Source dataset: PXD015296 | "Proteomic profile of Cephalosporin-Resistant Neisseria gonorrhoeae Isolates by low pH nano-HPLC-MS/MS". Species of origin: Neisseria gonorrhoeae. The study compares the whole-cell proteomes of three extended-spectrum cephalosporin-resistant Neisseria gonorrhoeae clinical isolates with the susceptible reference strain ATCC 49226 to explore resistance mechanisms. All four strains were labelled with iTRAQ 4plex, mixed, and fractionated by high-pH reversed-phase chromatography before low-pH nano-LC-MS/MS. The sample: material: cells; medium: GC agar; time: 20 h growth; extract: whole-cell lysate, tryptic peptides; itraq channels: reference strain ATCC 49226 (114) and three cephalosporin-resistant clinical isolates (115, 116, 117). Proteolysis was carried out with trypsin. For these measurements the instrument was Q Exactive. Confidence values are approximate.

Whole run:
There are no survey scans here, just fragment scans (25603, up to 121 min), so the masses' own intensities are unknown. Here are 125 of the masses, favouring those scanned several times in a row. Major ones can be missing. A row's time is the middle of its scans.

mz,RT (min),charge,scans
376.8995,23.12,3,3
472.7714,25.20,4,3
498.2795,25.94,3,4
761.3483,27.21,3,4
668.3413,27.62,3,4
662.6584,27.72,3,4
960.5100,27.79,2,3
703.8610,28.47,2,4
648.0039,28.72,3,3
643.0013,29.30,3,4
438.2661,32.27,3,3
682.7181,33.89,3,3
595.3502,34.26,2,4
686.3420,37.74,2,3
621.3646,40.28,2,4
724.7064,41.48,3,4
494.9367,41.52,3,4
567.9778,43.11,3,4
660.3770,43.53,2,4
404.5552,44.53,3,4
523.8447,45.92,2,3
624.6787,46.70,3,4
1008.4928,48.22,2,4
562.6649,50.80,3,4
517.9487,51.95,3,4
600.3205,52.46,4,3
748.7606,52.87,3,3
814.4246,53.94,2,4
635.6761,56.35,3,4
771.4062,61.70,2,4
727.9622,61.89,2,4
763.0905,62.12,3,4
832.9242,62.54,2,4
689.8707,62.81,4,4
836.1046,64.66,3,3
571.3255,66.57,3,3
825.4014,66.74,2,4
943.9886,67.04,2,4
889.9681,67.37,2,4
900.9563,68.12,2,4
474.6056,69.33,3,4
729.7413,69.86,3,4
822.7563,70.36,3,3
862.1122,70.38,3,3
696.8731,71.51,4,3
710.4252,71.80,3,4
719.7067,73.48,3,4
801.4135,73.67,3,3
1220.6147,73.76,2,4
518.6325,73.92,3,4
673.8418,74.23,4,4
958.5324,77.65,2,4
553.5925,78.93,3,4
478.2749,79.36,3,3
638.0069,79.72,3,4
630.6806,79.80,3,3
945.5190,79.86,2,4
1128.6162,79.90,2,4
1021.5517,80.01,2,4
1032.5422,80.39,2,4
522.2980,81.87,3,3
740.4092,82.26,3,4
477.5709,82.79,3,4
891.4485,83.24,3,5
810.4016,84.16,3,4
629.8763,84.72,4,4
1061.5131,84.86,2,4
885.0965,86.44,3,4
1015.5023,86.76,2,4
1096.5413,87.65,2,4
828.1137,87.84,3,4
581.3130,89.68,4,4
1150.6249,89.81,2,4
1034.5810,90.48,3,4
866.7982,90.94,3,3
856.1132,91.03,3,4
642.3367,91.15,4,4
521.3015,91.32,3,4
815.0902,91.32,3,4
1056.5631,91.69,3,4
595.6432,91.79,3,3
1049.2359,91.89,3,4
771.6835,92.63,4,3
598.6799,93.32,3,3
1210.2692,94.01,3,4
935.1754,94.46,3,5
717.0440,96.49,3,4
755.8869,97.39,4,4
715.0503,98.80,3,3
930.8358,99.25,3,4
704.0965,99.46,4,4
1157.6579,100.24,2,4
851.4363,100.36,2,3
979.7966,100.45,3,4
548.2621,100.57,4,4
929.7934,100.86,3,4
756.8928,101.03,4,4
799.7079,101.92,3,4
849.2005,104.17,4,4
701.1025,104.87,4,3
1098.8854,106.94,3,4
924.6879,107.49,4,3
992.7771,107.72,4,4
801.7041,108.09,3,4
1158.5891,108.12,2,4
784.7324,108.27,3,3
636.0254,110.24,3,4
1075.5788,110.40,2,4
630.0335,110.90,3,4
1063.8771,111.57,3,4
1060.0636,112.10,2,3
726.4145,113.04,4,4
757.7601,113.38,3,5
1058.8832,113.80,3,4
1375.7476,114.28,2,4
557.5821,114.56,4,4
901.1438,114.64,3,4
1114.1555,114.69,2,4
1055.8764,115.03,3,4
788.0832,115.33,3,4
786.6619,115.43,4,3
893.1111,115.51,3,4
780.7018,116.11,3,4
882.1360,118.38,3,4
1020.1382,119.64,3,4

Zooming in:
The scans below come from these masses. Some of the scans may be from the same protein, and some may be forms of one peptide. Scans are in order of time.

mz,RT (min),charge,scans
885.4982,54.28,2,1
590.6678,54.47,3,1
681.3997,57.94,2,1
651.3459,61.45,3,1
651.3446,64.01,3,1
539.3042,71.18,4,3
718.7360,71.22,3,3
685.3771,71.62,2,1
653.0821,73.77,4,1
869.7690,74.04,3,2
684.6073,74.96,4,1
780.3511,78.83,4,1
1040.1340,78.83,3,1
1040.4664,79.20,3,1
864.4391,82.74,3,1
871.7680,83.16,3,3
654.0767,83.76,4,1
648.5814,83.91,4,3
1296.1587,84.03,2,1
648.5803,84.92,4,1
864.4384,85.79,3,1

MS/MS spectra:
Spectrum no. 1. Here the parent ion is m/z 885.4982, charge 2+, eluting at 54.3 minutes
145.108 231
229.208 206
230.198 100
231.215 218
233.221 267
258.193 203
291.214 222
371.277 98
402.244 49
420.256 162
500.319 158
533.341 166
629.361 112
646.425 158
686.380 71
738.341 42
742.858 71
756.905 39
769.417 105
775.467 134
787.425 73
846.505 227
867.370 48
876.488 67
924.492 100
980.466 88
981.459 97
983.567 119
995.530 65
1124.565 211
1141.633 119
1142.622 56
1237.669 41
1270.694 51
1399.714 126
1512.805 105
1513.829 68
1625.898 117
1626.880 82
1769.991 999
Candidate peptides:
1. [+144.1021]-IIEEGTHAELLEK[+144.1021] (0.99)
Peak labels:
145.108	tag ion
230.198	a1+
258.193	b1+
291.214	y1+
371.277	b2+
402.244	y2-H2O+
420.256	y2+
500.319	b3+
533.341	y3+
629.361	b4+
646.425	y4+
686.380	b5+
756.905	y12++
769.417	b6-H2O+
775.467	y5+
787.425	b6+
846.505	y6+
876.488	precursor-H2O++
924.492	b7+
983.567	y7+
995.530	b8+
1124.565	b9+
1141.633	y9+
1399.714	y11+
1512.805	y12+
1769.991	precursor+

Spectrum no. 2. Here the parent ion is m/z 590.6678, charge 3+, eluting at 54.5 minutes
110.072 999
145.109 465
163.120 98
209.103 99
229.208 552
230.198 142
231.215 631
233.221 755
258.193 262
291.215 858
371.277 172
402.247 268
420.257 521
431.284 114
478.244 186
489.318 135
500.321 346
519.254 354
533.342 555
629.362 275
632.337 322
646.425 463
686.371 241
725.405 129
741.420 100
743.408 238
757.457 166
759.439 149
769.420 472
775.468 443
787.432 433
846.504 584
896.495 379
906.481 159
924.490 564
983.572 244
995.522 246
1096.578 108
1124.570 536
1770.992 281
Same neutral mass as scan 1, at another charge and at about the same time. Shared peaks include that scan's b9+, y1+, y2+, y3+, y4+, y5+, y6+ and y7+.
Candidate peptides:
1. [+144.1021]-IIEEGTHAELLEK[+144.1021] (0.99)
Peak labels:
110.072	immonium H
145.109	tag ion
209.103	HA internal
230.198	a1+
258.193	b1+
291.215	y1+
371.277	b2+
402.247	y2-H2O+
420.257	y2+
500.321	b3+
533.342	y3+
629.362	b4+
646.425	y4+
757.457	y5-H2O+
759.439	a6+
769.420	b6-H2O+
775.468	y5+
787.432	b6+
846.504	y6+
896.495	a7+
906.481	b7-H2O+
924.490	b7+
983.572	y7+
995.522	b8+
1096.578	a9+
1124.570	b9+

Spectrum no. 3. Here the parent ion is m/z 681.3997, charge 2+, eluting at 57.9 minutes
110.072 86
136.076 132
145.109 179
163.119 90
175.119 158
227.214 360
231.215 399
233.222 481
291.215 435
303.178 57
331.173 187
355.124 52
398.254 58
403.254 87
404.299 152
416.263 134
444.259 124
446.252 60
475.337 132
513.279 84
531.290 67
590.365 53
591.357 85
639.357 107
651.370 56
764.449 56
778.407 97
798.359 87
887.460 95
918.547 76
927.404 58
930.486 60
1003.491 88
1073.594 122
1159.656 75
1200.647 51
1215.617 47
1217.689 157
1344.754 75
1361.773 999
Candidate peptides:
1. [+144.1021]-GEISLQDALK[+144.1021] (0.99)
Peak labels:
145.109	tag ion
291.215	y1+
303.178	a2+
331.173	b2+
404.299	y2+
444.259	b3+
475.337	y3+
513.279	b4-H2O+
531.290	b4+
590.365	y4+
887.460	b7+
918.547	y7+

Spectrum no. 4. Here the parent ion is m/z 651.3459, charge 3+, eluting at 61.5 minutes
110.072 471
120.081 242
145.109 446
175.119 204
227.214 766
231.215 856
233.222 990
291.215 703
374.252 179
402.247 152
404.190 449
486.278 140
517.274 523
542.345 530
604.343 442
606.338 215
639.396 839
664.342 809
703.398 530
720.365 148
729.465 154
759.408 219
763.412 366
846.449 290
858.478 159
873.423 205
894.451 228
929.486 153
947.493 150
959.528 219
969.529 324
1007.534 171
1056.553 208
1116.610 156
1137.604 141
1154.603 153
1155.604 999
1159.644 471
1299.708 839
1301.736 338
Candidate peptides:
1. [+144.1021]-GSDLFVTTHFPPAM[+15.9949]K[+144.1021] (0.99)
Peak labels:
110.072	immonium H
120.081	immonium F
145.109	tag ion
291.215	y1+
374.252	y2-CH4SO+
404.190	b3+
517.274	b4+
542.345	y4-CH4SO+
606.338	y4+
639.396	y5-CH4SO+
664.342	b5+
703.398	y5+
763.412	b6+
846.449	b7-H2O+
947.493	b8-H2O+

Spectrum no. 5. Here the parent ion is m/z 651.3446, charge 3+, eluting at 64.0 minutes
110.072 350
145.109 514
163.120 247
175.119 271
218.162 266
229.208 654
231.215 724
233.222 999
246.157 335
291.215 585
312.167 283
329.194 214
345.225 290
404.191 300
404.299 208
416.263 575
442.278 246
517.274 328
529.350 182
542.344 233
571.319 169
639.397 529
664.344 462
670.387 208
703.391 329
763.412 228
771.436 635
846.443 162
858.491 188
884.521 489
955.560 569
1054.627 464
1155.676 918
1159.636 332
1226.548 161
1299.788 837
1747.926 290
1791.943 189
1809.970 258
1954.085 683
Same precursor as scan 4, but 3 min later. Shared peaks include that scan's b3+, b4+, b5+, b6+, y1+ and y5+.
Candidate peptides:
1. [+144.1021]-GSDLFVTTHFPPAM[+15.9949]K[+144.1021] (0.90)
Peak labels:
110.072	immonium H
145.109	tag ion
291.215	y1+
404.191	b3+
517.274	b4+
542.344	y4-CH4SO+
639.397	y5-CH4SO+
664.344	b5+
703.391	y5+
763.412	b6+
846.443	b7-H2O+

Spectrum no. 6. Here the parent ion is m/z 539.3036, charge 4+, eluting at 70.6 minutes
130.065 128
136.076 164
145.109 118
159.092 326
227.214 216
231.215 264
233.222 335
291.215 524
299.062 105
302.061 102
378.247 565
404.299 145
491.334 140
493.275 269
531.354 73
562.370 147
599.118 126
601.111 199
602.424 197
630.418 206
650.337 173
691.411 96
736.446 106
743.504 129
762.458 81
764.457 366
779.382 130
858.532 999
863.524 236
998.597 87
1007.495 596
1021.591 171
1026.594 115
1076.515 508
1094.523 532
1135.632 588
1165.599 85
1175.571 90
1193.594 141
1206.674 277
Candidate peptides:
1. [+144.1021]-K[+144.1021]NVLDYNAWAEGTLK[+144.1021] (0.99)
Peak labels:
136.076	immonium Y
145.109	tag ion
159.092	immonium W
291.215	y1+
404.299	y2+
531.354	b2+
562.370	y4+
602.424	a3+
630.418	b3+
691.411	y5+
743.504	b4+
762.458	y6+
858.532	b5+
1021.591	b6+
1135.632	b7+
1206.674	b8+

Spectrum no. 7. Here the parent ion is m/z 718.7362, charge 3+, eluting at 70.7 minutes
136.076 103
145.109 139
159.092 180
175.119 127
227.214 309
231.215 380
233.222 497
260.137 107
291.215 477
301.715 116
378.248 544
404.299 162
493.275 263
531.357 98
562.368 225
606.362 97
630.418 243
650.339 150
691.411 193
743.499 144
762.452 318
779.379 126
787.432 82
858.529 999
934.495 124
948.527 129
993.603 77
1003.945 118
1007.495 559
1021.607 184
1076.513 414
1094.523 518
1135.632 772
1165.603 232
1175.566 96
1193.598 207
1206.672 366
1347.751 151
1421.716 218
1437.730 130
The same neutral mass as scan 6, in a different charge state and at about the same time. Recurring here: scan 6's b5+, b7+, b8+, y1+, y2+, y4+, y5+ and y6+.
Candidate peptides:
1. [+144.1021]-K[+144.1021]NVLDYNAWAEGTLK[+144.1021] (0.99)
Peak labels:
136.076	immonium Y
145.109	tag ion
159.092	immonium W
291.215	y1+
404.299	y2+
562.368	y4+
630.418	b3+
691.411	y5+
743.499	b4+
762.452	y6+
858.529	b5+
948.527	y7+
1135.632	b7+
1206.672	b8+

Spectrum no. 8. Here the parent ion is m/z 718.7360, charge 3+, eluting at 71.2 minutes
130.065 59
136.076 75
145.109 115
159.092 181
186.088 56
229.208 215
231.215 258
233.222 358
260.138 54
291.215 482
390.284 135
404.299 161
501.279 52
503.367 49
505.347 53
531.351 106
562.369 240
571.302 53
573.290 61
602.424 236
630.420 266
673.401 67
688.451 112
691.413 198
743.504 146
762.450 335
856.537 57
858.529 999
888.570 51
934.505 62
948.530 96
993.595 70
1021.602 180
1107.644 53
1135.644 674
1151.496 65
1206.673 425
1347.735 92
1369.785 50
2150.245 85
Same precursor as scan 7. Recurring here: scan 7's b7+, b8+, y1+, y2+, y4+, y5+, y6+ and y7+.
Candidate peptides:
1. [+144.1021]-K[+144.1021]NVLDYNAWAEGTLK[+144.1021] (0.99)
Peak labels:
136.076	immonium Y
145.109	tag ion
159.092	immonium W
186.088	NA internal
291.215	y1+
404.299	y2+
501.279	y8-H2O++
505.347	y3+
531.351	b2+
562.369	y4+
602.424	a3+
630.420	b3+
673.401	y5-H2O+
691.413	y5+
743.504	b4+
762.450	y6+
858.529	b5+
948.530	y7+
993.595	a6+
1021.602	b6+
1107.644	a7+
1135.644	b7+
1206.673	b8+
Likely also present: [+144.1021]-AWNGM[+15.9949]TDNTLSIGQIVK[+144.1021] [z=3] - y2+ 390.284, y3+ 503.367, b4+ 573.290, y5+ 688.451, y7+ 888.570, b9+ 1151.496

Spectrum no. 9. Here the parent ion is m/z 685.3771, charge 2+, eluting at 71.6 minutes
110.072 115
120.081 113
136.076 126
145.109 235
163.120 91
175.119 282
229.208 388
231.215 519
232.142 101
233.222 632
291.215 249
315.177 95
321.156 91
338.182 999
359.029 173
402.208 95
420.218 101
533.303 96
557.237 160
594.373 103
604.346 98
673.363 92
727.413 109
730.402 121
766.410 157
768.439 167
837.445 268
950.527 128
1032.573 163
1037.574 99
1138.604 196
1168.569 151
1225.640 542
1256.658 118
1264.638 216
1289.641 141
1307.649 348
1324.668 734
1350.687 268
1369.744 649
Candidate peptides:
1. [+144.1021]-STSLASLIDYR (0.99)
Peak labels:
136.076	immonium Y
145.109	tag ion
175.119	y1+
232.142	b1+
315.177	b2-H2O+
321.156	y2-NH3+
338.182	y2+
402.208	b3-H2O+
420.218	b3+
533.303	b4+
604.346	b5+
673.363	b6-H2O+
766.410	y6+
837.445	y7+
950.527	y8+
1032.573	b9+
1037.574	y9+
1138.604	y10+
1369.744	precursor+

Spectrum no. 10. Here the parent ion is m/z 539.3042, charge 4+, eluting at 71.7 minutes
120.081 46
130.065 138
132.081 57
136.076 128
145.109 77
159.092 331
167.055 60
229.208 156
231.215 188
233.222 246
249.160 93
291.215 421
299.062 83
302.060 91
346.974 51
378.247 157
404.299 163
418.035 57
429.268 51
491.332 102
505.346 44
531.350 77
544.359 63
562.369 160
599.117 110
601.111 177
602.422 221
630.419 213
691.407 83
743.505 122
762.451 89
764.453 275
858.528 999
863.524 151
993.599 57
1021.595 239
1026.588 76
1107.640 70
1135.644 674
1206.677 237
Same neutral mass as scan 7, in a different charge state. The peaks in common include that scan's b5+, b7+, b8+, y1+, y2+, y4+, y5+ and y6+.
Candidate peptides:
1. [+144.1021]-K[+144.1021]NVLDYNAWAEGTLK[+144.1021] (0.99)
Peak labels:
136.076	immonium Y
145.109	tag ion
159.092	immonium W
291.215	y1+
404.299	y2+
505.346	y3+
531.350	b2+
544.359	y4-H2O+
562.369	y4+
602.422	a3+
630.419	b3+
691.407	y5+
743.505	b4+
762.451	y6+
858.528	b5+
993.599	a6+
1021.595	b6+
1107.640	a7+
1135.644	b7+
1206.677	b8+

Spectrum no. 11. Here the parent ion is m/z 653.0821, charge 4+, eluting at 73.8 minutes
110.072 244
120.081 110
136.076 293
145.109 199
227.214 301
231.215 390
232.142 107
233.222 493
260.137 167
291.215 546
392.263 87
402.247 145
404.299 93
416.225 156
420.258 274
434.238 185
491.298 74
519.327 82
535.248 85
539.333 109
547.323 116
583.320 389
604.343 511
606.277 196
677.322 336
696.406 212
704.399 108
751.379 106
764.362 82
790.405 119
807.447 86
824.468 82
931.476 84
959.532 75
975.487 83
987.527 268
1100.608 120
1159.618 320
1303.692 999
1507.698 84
Candidate peptides:
1. [+144.1021]-STTLGM[+15.9949]QTFDQHLYQLYEK[+144.1021] isolated at M+2 (0.99)
Peak labels:
110.072	immonium H
120.081	immonium F
136.076	immonium Y
145.109	tag ion
232.142	b1+
291.215	y1+
402.247	y2-H2O+
416.225	b3-H2O+
420.258	y2+
434.238	b3+
519.327	a4+
547.323	b4+
583.320	y3+
604.343	b5+
696.406	y4+
751.379	b6+
824.468	y5+
987.527	y6+
1100.608	y7+
1507.698	b12+

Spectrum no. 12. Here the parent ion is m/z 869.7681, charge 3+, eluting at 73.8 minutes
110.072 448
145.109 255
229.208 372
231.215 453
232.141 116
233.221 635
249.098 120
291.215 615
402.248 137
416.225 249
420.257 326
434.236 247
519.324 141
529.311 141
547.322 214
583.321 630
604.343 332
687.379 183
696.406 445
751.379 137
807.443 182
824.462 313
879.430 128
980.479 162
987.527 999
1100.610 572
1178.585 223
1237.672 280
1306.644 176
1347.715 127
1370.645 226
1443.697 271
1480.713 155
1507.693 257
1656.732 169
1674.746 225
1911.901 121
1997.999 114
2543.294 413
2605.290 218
Candidate peptides:
1. [+144.1021]-STTLGM[+15.9949]QTFDQHLYQLYEK[+144.1021] (0.99)
Peak labels:
110.072	immonium H
145.109	tag ion
232.141	b1+
291.215	y1+
402.248	y2-H2O+
416.225	b3-H2O+
420.257	y2+
434.236	b3+
519.324	a4+
529.311	b4-H2O+
547.322	b4+
583.321	y3+
604.343	b5+
687.379	b6-CH4SO+
696.406	y4+
751.379	b6+
807.443	y5-NH3+
824.462	y5+
879.430	b7+
980.479	b8+
987.527	y6+
1100.610	y7+
1178.585	b10-CH4SO+
1237.672	y8+
1306.644	b11-CH4SO+
1347.715	y9-H2O+
1370.645	b11+
1443.697	b12-CH4SO+
1507.693	b12+
1911.901	b15+

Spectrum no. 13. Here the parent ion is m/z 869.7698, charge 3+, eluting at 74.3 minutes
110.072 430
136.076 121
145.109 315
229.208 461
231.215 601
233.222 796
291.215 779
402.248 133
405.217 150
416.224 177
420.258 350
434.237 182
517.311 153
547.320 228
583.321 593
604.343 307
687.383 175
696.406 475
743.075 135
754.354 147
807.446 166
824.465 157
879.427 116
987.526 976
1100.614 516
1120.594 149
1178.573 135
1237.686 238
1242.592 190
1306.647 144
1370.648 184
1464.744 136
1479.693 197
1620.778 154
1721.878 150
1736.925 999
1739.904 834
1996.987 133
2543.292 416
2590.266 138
Same precursor as scan 12. Recurring here: that scan's b11+, y1+, y2+, y3+, y4+, y5+, y6+ and y7+.
Candidate peptides:
1. [+144.1021]-STTLGM[+15.9949]QTFDQHLYQLYEK[+144.1021] (0.99)
Peak labels:
110.072	immonium H
136.076	immonium Y
145.109	tag ion
291.215	y1+
402.248	y2-H2O+
405.217	LYQ internal
416.224	b3-H2O+
420.258	y2+
434.237	b3+
547.320	b4+
583.321	y3+
604.343	b5+
687.383	b6-CH4SO+
696.406	y4+
754.354	b12++
807.446	y5-NH3+
824.465	y5+
879.427	b7+
987.526	y6+
1100.614	y7+
1242.592	b10+
1306.647	b11-CH4SO+
1370.648	b11+
1620.778	b13+
1996.987	y15-CH4SO+

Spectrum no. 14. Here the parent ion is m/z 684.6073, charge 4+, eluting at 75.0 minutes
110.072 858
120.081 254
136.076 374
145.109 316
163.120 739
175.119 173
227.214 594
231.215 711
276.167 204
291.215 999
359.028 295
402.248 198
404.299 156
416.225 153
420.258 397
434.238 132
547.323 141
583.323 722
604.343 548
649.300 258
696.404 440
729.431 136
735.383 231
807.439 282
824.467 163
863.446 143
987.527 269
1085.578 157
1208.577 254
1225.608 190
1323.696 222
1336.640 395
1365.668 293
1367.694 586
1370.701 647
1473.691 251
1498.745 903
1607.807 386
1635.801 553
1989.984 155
Relative to scan 13, this peptide measures about 128.11 Da heavier. Recurring here: that scan's y1+, y2+, y3+, y4+, y5+ and y6+. Moved by the same mass: that scan's b10+ to 1370.701 (b11+ here), b11+ to 1498.745 (b12+ here).
Candidate peptides:
1. [+144.1021]-KSTTLGM[+15.9949]QTFDQHLYQLYEK[+144.1021] (0.90)
Peak labels:
110.072	immonium H
120.081	immonium F
136.076	immonium Y
145.109	tag ion
291.215	y1+
402.248	y2-H2O+
420.258	y2+
583.323	y3+
696.404	y4+
807.439	y5-NH3+
824.467	y5+
987.527	y6+
1370.701	b11+
1498.745	b12+
1607.807	a13+
1635.801	b13+

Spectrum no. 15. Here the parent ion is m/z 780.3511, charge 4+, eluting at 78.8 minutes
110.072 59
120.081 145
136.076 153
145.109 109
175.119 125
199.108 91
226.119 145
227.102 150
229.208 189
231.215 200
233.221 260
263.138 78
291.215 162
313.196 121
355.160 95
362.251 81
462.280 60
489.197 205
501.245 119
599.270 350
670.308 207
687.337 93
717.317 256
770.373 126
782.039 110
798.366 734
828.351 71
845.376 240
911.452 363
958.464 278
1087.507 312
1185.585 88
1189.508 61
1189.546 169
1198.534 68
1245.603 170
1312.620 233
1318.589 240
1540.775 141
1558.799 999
Candidate peptides:
1. [+144.1021]-MAHDAQIYDEPEFDPQELQSEYYR (0.99)
Peak labels:
110.072	immonium H
120.081	immonium F
136.076	immonium Y
145.109	tag ion
175.119	y1+
199.108	EP-CO internal
226.119	PQ internal
227.102	EP internal
355.160	PQE internal
489.197	PEFD internal
501.245	y3+
599.270	b4+
670.308	b5+
717.317	y5+
770.373	a6+
798.366	b6+
828.351	y6-NH3+
845.376	y6+
911.452	b7+
958.464	y7+
1087.507	y8+
1189.546	b9+
1198.534	y9-NH3+
1312.620	y10+
1318.589	b10+

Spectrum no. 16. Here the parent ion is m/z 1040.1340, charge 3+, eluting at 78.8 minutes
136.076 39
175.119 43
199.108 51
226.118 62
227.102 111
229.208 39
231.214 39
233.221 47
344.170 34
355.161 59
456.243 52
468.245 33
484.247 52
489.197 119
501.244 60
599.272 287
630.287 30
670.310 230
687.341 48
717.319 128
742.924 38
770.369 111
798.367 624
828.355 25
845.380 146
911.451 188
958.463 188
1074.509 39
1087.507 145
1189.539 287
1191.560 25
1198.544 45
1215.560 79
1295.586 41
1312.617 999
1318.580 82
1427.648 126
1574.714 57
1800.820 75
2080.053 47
The same neutral mass as scan 15, at another charge and at about the same time. Shared peaks include scan 15's b10+, y1+, y3+, y5+, y6+, y7+, y8+ and y10+.
Candidate peptides:
1. [+144.1021]-MAHDAQIYDEPEFDPQELQSEYYR (0.99)
Peak labels:
136.076	immonium Y
175.119	y1+
199.108	EP-CO internal
226.118	PQ internal
227.102	EP internal
355.161	PQE internal
468.245	PQEL internal
484.247	b3+
489.197	PEFD internal
501.244	y3+
599.272	b4+
630.287	y4+
670.310	b5+
717.319	y5+
770.369	a6+
798.367	b6+
828.355	y6-NH3+
845.380	y6+
911.451	b7+
958.463	y7+
1074.509	b8+
1087.507	y8+
1189.539	b9+
1198.544	y9-NH3+
1215.560	y9+
1295.586	y10-NH3+
1312.617	y10+
1318.580	b10+
1427.648	y11+
1574.714	y12+
1800.820	y14+

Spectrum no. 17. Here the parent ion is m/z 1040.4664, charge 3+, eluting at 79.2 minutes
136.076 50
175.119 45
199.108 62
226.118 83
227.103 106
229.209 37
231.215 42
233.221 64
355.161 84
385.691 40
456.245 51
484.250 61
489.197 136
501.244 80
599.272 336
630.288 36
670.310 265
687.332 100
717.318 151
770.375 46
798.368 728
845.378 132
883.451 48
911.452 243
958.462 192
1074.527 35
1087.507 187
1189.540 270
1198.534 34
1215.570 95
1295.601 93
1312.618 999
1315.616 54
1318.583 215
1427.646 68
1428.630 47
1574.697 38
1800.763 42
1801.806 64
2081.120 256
Candidate peptides:
1. [+144.1021]-MAHDAQIYDEPEFDPQELQSEYYR isolated at M+1 (0.99)
Peak labels:
136.076	immonium Y
175.119	y1+
199.108	EP-CO internal
226.118	PQ internal
227.103	EP internal
355.161	PQE internal
456.245	a3+
484.250	b3+
489.197	PEFD internal
501.244	y3+
599.272	b4+
630.288	y4+
670.310	b5+
717.318	y5+
770.375	a6+
798.368	b6+
845.378	y6+
883.451	a7+
911.452	b7+
958.462	y7+
1087.507	y8+
1189.540	b9+
1198.534	y9-NH3+
1215.570	y9+
1312.618	y10+
1318.583	b10+
1427.646	y11+
1574.697	y12+

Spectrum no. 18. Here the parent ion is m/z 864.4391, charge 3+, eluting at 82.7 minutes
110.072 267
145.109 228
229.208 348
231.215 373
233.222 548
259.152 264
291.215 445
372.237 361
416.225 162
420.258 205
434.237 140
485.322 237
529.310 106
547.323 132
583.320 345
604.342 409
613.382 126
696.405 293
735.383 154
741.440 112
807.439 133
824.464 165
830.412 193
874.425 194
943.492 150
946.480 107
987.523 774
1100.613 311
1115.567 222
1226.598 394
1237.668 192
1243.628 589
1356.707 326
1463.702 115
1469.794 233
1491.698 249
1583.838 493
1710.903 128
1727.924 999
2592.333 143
Relative to scan 12, this peptide measures about 15.99 Da lighter. Shared peaks include scan 12's y1+, y2+, y3+, y4+, y5+, y6+, y7+ and y8+. Shifted by that mass: scan 12's b6+ to 735.383, b12+ to 1491.698.
Candidate peptides:
1. [+144.1021]-STTLGMQTFDQHLYQLYEK[+144.1021] (0.99)
Peak labels:
110.072	immonium H
145.109	tag ion
291.215	y1+
416.225	b3-H2O+
420.258	y2+
434.237	b3+
529.310	b4-H2O+
547.323	b4+
583.320	y3+
604.342	b5+
696.405	y4+
735.383	b6+
807.439	y5-NH3+
824.464	y5+
946.480	b8-H2O+
987.523	y6+
1100.613	y7+
1237.668	y8+
1463.702	a12+
1491.698	b12+
Likely also present: [+144.1021]-NLIQQLEQEEIAR [z=2] - b2+ 372.237, b3+ 485.322, b4+ 613.382, b5+ 741.440, y7+ 874.425, y9+ 1115.567, y10+ 1243.628, y11+ 1356.707, y12+ 1469.794

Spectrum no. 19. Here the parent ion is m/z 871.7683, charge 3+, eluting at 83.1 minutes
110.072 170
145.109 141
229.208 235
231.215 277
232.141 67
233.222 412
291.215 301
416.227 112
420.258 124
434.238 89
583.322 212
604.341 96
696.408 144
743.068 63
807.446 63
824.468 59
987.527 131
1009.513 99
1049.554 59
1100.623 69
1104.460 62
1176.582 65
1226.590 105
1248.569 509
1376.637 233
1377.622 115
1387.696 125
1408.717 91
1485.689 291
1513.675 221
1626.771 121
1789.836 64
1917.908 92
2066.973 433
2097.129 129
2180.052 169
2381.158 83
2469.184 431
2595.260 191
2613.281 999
Compared with scan 18, the neutral mass is about 21.99 Da heavier. Shared peaks include that scan's b5+, y1+, y2+, y3+, y4+, y5+, y6+ and y7+. Shifted by that mass: scan 18's b12+ to 1513.675.
Candidate peptides:
1. [+144.1021]-STTLGMQTFDQHLYQLYEK[+144.1021], carrying a sodium ion in place of a proton (+21.982 Da) at an undetermined site (0.90)
Peak labels:
110.072	immonium H
145.109	tag ion
232.141	b1+
291.215	y1+
416.227	b3-H2O+
420.258	y2+
434.238	b3+
583.322	y3+
604.341	b5+
696.408	y4+
807.446	y5-NH3+
824.468	y5+
987.527	y6+
1100.623	y7+
1248.569	b10+
1376.637	b11+
1485.689	a12+
1513.675	b12+
1626.771	b13+
1789.836	b14+
1917.908	b15+
2066.973	y15+
2180.052	y16+
2613.281	precursor+

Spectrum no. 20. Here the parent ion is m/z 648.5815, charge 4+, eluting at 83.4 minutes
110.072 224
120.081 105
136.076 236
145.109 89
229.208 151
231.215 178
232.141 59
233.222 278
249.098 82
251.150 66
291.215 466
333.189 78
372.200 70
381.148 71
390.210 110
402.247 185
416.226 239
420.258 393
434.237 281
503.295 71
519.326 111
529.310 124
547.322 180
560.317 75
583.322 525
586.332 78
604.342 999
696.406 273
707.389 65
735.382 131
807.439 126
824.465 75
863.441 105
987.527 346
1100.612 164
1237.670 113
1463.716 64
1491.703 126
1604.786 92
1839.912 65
Same neutral mass as scan 18, in a different charge state. Recurring here: that scan's y1+, y2+, y3+, y4+, y5+, y6+, y7+ and y8+.
Candidate peptides:
1. [+144.1021]-STTLGMQTFDQHLYQLYEK[+144.1021] (0.99)
Peak labels:
110.072	immonium H
120.081	immonium F
136.076	immonium Y
145.109	tag ion
232.141	b1+
251.150	HL internal
291.215	y1+
333.189	b2+
402.247	y2-H2O+
416.226	b3-H2O+
420.258	y2+
434.237	b3+
519.326	a4+
529.310	b4-H2O+
547.322	b4+
583.322	y3+
586.332	b5-H2O+
604.342	b5+
696.406	y4+
707.389	a6+
735.382	b6+
807.439	y5-NH3+
824.465	y5+
863.441	b7+
987.527	y6+
1100.612	y7+
1237.670	y8+
1463.716	a12+
1491.703	b12+
1604.786	b13+
1839.912	y13-NH3+

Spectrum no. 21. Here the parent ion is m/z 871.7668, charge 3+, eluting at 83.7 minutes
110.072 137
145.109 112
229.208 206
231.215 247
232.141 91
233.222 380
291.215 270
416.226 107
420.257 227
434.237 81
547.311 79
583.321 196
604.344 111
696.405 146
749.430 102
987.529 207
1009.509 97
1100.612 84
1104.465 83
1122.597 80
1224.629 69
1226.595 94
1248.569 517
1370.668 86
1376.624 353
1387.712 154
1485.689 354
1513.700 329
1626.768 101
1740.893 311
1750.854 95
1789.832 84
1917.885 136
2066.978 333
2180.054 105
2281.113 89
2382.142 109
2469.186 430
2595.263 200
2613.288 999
Same precursor as scan 19. Shared peaks include scan 19's y1+, y2+, y3+, y4+, y6+, y7+, y15+ and y16+.
Candidate peptides:
1. [+144.1021]-STTLGMQTFDQHLYQLYEK[+144.1021] + a sodium ion in place of a proton (+21.982 Da) (site open) (0.90)
Peak labels:
110.072	immonium H
145.109	tag ion
232.141	b1+
291.215	y1+
416.226	b3-H2O+
420.257	y2+
434.237	b3+
583.321	y3+
604.344	b5+
696.405	y4+
987.529	y6+
1100.612	y7+
1248.569	b10+
1376.624	b11+
1626.768	b13+
1750.854	y12+
1789.832	b14+
1917.885	b15+
2066.978	y15+
2180.054	y16+
2281.113	y17+
2382.142	y18+
2613.288	precursor+

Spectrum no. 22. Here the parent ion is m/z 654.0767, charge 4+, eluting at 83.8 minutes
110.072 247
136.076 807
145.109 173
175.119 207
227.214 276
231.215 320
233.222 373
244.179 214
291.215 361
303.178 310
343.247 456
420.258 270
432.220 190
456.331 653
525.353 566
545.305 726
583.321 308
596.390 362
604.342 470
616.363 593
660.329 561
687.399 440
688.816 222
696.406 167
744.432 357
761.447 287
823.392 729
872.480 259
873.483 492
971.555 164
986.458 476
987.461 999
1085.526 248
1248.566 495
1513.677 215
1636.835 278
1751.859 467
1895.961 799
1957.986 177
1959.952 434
Candidate peptides:
1. [+144.1021]-STTLGMQTFDQHLYQLYEK[+144.1021] with a sodium ion in place of a proton (+21.982 Da); the site is not settled (0.40)
2. anything else (0.60)
Peak labels:
110.072	immonium H
136.076	immonium Y
145.109	tag ion
291.215	y1+
420.258	y2+
583.321	y3+
604.342	b5+
696.406	y4+
1248.566	b10+
1513.677	b12+

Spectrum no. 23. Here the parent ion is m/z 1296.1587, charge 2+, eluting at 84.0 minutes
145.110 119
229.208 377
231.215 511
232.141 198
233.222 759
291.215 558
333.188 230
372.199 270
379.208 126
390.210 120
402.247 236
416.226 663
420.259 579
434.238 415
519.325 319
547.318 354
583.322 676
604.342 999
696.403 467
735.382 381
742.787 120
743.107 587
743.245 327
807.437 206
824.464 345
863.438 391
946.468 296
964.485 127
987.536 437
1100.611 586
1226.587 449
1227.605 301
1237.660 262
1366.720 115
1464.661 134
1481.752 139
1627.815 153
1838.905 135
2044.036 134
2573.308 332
Same neutral mass as scan 20, in a different charge state. Recurring here: that scan's y1+, y2+, y3+, y4+, y5+, y6+, y7+ and y8+.
Candidate peptides:
1. [+144.1021]-STTLGMQTFDQHLYQLYEK[+144.1021] (0.99)
Peak labels:
145.110	tag ion
232.141	b1+
291.215	y1+
333.188	b2+
379.208	QHL internal
402.247	y2-H2O+
416.226	b3-H2O+
420.259	y2+
434.238	b3+
519.325	a4+
547.318	b4+
583.322	y3+
604.342	b5+
696.403	y4+
735.382	b6+
807.437	y5-NH3+
824.464	y5+
863.438	b7+
946.468	b8-H2O+
964.485	b8+
987.536	y6+
1100.611	y7+
1226.587	b10+
1237.660	y8+
1627.815	y11+
1838.905	y13-H2O+

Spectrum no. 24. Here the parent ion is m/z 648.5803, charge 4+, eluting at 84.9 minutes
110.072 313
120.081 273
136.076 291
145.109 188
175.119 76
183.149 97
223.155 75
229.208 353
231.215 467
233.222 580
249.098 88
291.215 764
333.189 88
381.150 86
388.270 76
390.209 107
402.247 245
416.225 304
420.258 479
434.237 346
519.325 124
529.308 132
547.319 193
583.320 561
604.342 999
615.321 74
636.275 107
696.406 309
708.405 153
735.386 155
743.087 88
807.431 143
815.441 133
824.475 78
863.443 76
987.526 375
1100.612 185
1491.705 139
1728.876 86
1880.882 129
Same neutral mass as scan 18, in a different charge state, but 2 min later. The peaks in common include that scan's b6+, b12+, y1+, y2+, y3+, y4+, y6+ and y7+.
Candidate peptides:
1. [+144.1021]-STTLGMQTFDQHLYQLYEK[+144.1021] (0.99)
Peak labels:
110.072	immonium H
120.081	immonium F
136.076	immonium Y
145.109	tag ion
291.215	y1+
333.189	b2+
381.150	DQH internal
402.247	y2-H2O+
416.225	b3-H2O+
420.258	y2+
434.237	b3+
519.325	a4+
529.308	b4-H2O+
547.319	b4+
583.320	y3+
604.342	b5+
696.406	y4+
735.386	b6+
807.431	y5-NH3+
863.443	b7+
987.526	y6+
1100.612	y7+
1491.705	b12+
1728.876	y12+

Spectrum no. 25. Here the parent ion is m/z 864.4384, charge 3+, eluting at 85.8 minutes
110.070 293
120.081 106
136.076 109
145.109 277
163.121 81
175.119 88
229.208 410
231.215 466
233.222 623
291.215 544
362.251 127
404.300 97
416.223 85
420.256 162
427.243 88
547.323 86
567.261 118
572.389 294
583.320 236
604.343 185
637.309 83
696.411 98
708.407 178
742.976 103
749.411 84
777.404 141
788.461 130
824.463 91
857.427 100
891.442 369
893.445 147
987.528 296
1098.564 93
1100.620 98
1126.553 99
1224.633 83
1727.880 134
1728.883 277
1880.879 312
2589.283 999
The same neutral mass as scan 24, at another charge. The peaks in common include that scan's b5+, y1+, y2+, y3+, y4+, y6+, y7+ and y12+.
Candidate peptides:
1. [+144.1021]-STTLGMQTFDQHLYQLYEK[+144.1021] (0.99)
Peak labels:
110.070	immonium H
120.081	immonium F
136.076	immonium Y
145.109	tag ion
291.215	y1+
416.223	b3-H2O+
420.256	y2+
547.323	b4+
583.320	y3+
604.343	b5+
696.411	y4+
824.463	y5+
987.528	y6+
1100.620	y7+
1728.883	y12+

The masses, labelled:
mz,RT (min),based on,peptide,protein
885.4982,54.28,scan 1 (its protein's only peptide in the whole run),[+144.1021]-IIEEGTHAELLEK[+144.1021],Uncharacterized ABC transporter ATP-binding protein HI_1051 (A0AB74EN59) (rests on one peptide)
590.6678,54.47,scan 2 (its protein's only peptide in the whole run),[+144.1021]-IIEEGTHAELLEK[+144.1021],Uncharacterized ABC transporter ATP-binding protein HI_1051 (A0AB74EN59) (rests on one peptide)
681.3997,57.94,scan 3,[+144.1021]-GEISLQDALK[+144.1021],Twitching motility protein PilT (Q5F9P7)
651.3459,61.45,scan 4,[+144.1021]-GSDLFVTTHFPPAM[+15.9949]K[+144.1021],Twitching motility protein PilT (Q5F9P7)
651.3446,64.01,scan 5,[+144.1021]-GSDLFVTTHFPPAM[+15.9949]K[+144.1021],Twitching motility protein PilT (Q5F9P7)
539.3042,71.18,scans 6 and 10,[+144.1021]-K[+144.1021]NVLDYNAWAEGTLK[+144.1021],cysP
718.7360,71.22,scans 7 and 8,[+144.1021]-K[+144.1021]NVLDYNAWAEGTLK[+144.1021],cysP
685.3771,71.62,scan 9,[+144.1021]-STSLASLIDYR,Twitching motility protein PilT (Q5F9P7)
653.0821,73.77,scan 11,[+144.1021]-STTLGM[+15.9949]QTFDQHLYQLYEK[+144.1021] isolated at M+2,Twitching motility protein PilT (Q5F9P7)
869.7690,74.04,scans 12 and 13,[+144.1021]-STTLGM[+15.9949]QTFDQHLYQLYEK[+144.1021],Twitching motility protein PilT (Q5F9P7)
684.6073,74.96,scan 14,[+144.1021]-KSTTLGM[+15.9949]QTFDQHLYQLYEK[+144.1021],Twitching motility protein PilT (Q5F9P7)
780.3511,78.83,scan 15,[+144.1021]-MAHDAQIYDEPEFDPQELQSEYYR,cysP
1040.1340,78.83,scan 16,[+144.1021]-MAHDAQIYDEPEFDPQELQSEYYR,cysP
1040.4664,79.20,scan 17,[+144.1021]-MAHDAQIYDEPEFDPQELQSEYYR isolated at M+1,cysP
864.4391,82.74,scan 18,[+144.1021]-STTLGMQTFDQHLYQLYEK[+144.1021],Twitching motility protein PilT (Q5F9P7)
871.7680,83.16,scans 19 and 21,"[+144.1021]-STTLGMQTFDQHLYQLYEK[+144.1021] and a sodium ion in place of a proton (+21.982 Da), position not fixed by the fragments",Twitching motility protein PilT (Q5F9P7)
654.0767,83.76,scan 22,"[+144.1021]-STTLGMQTFDQHLYQLYEK[+144.1021] plus a sodium ion in place of a proton (+21.982 Da), site not determined (only a guess)","Twitching motility protein PilT (Q5F9P7), if the peptide is right"
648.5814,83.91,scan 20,[+144.1021]-STTLGMQTFDQHLYQLYEK[+144.1021],Twitching motility protein PilT (Q5F9P7)
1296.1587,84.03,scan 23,[+144.1021]-STTLGMQTFDQHLYQLYEK[+144.1021],Twitching motility protein PilT (Q5F9P7)
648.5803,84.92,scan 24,[+144.1021]-STTLGMQTFDQHLYQLYEK[+144.1021],Twitching motility protein PilT (Q5F9P7)
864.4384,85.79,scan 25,[+144.1021]-STTLGMQTFDQHLYQLYEK[+144.1021],Twitching motility protein PilT (Q5F9P7)

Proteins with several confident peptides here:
- Scans 3, 4, 5, 9, 11, 12, 13, 14, 18, 19, 20, 21, 23, 24 and 25: 5 peptides of Twitching motility protein PilT (NGO_0346, Q5F9P7). These scans cover residues 25-39, 147-157 and 318-347 of its 376 residues. Scan 22 may belong here too.
- Scans 6, 7, 8, 10, 15, 16 and 17: 2 peptides of Phosphate transporter (cysP, A0A1D3EY70). These scans cover residues 207-221 and 253-276 of its 524 residues.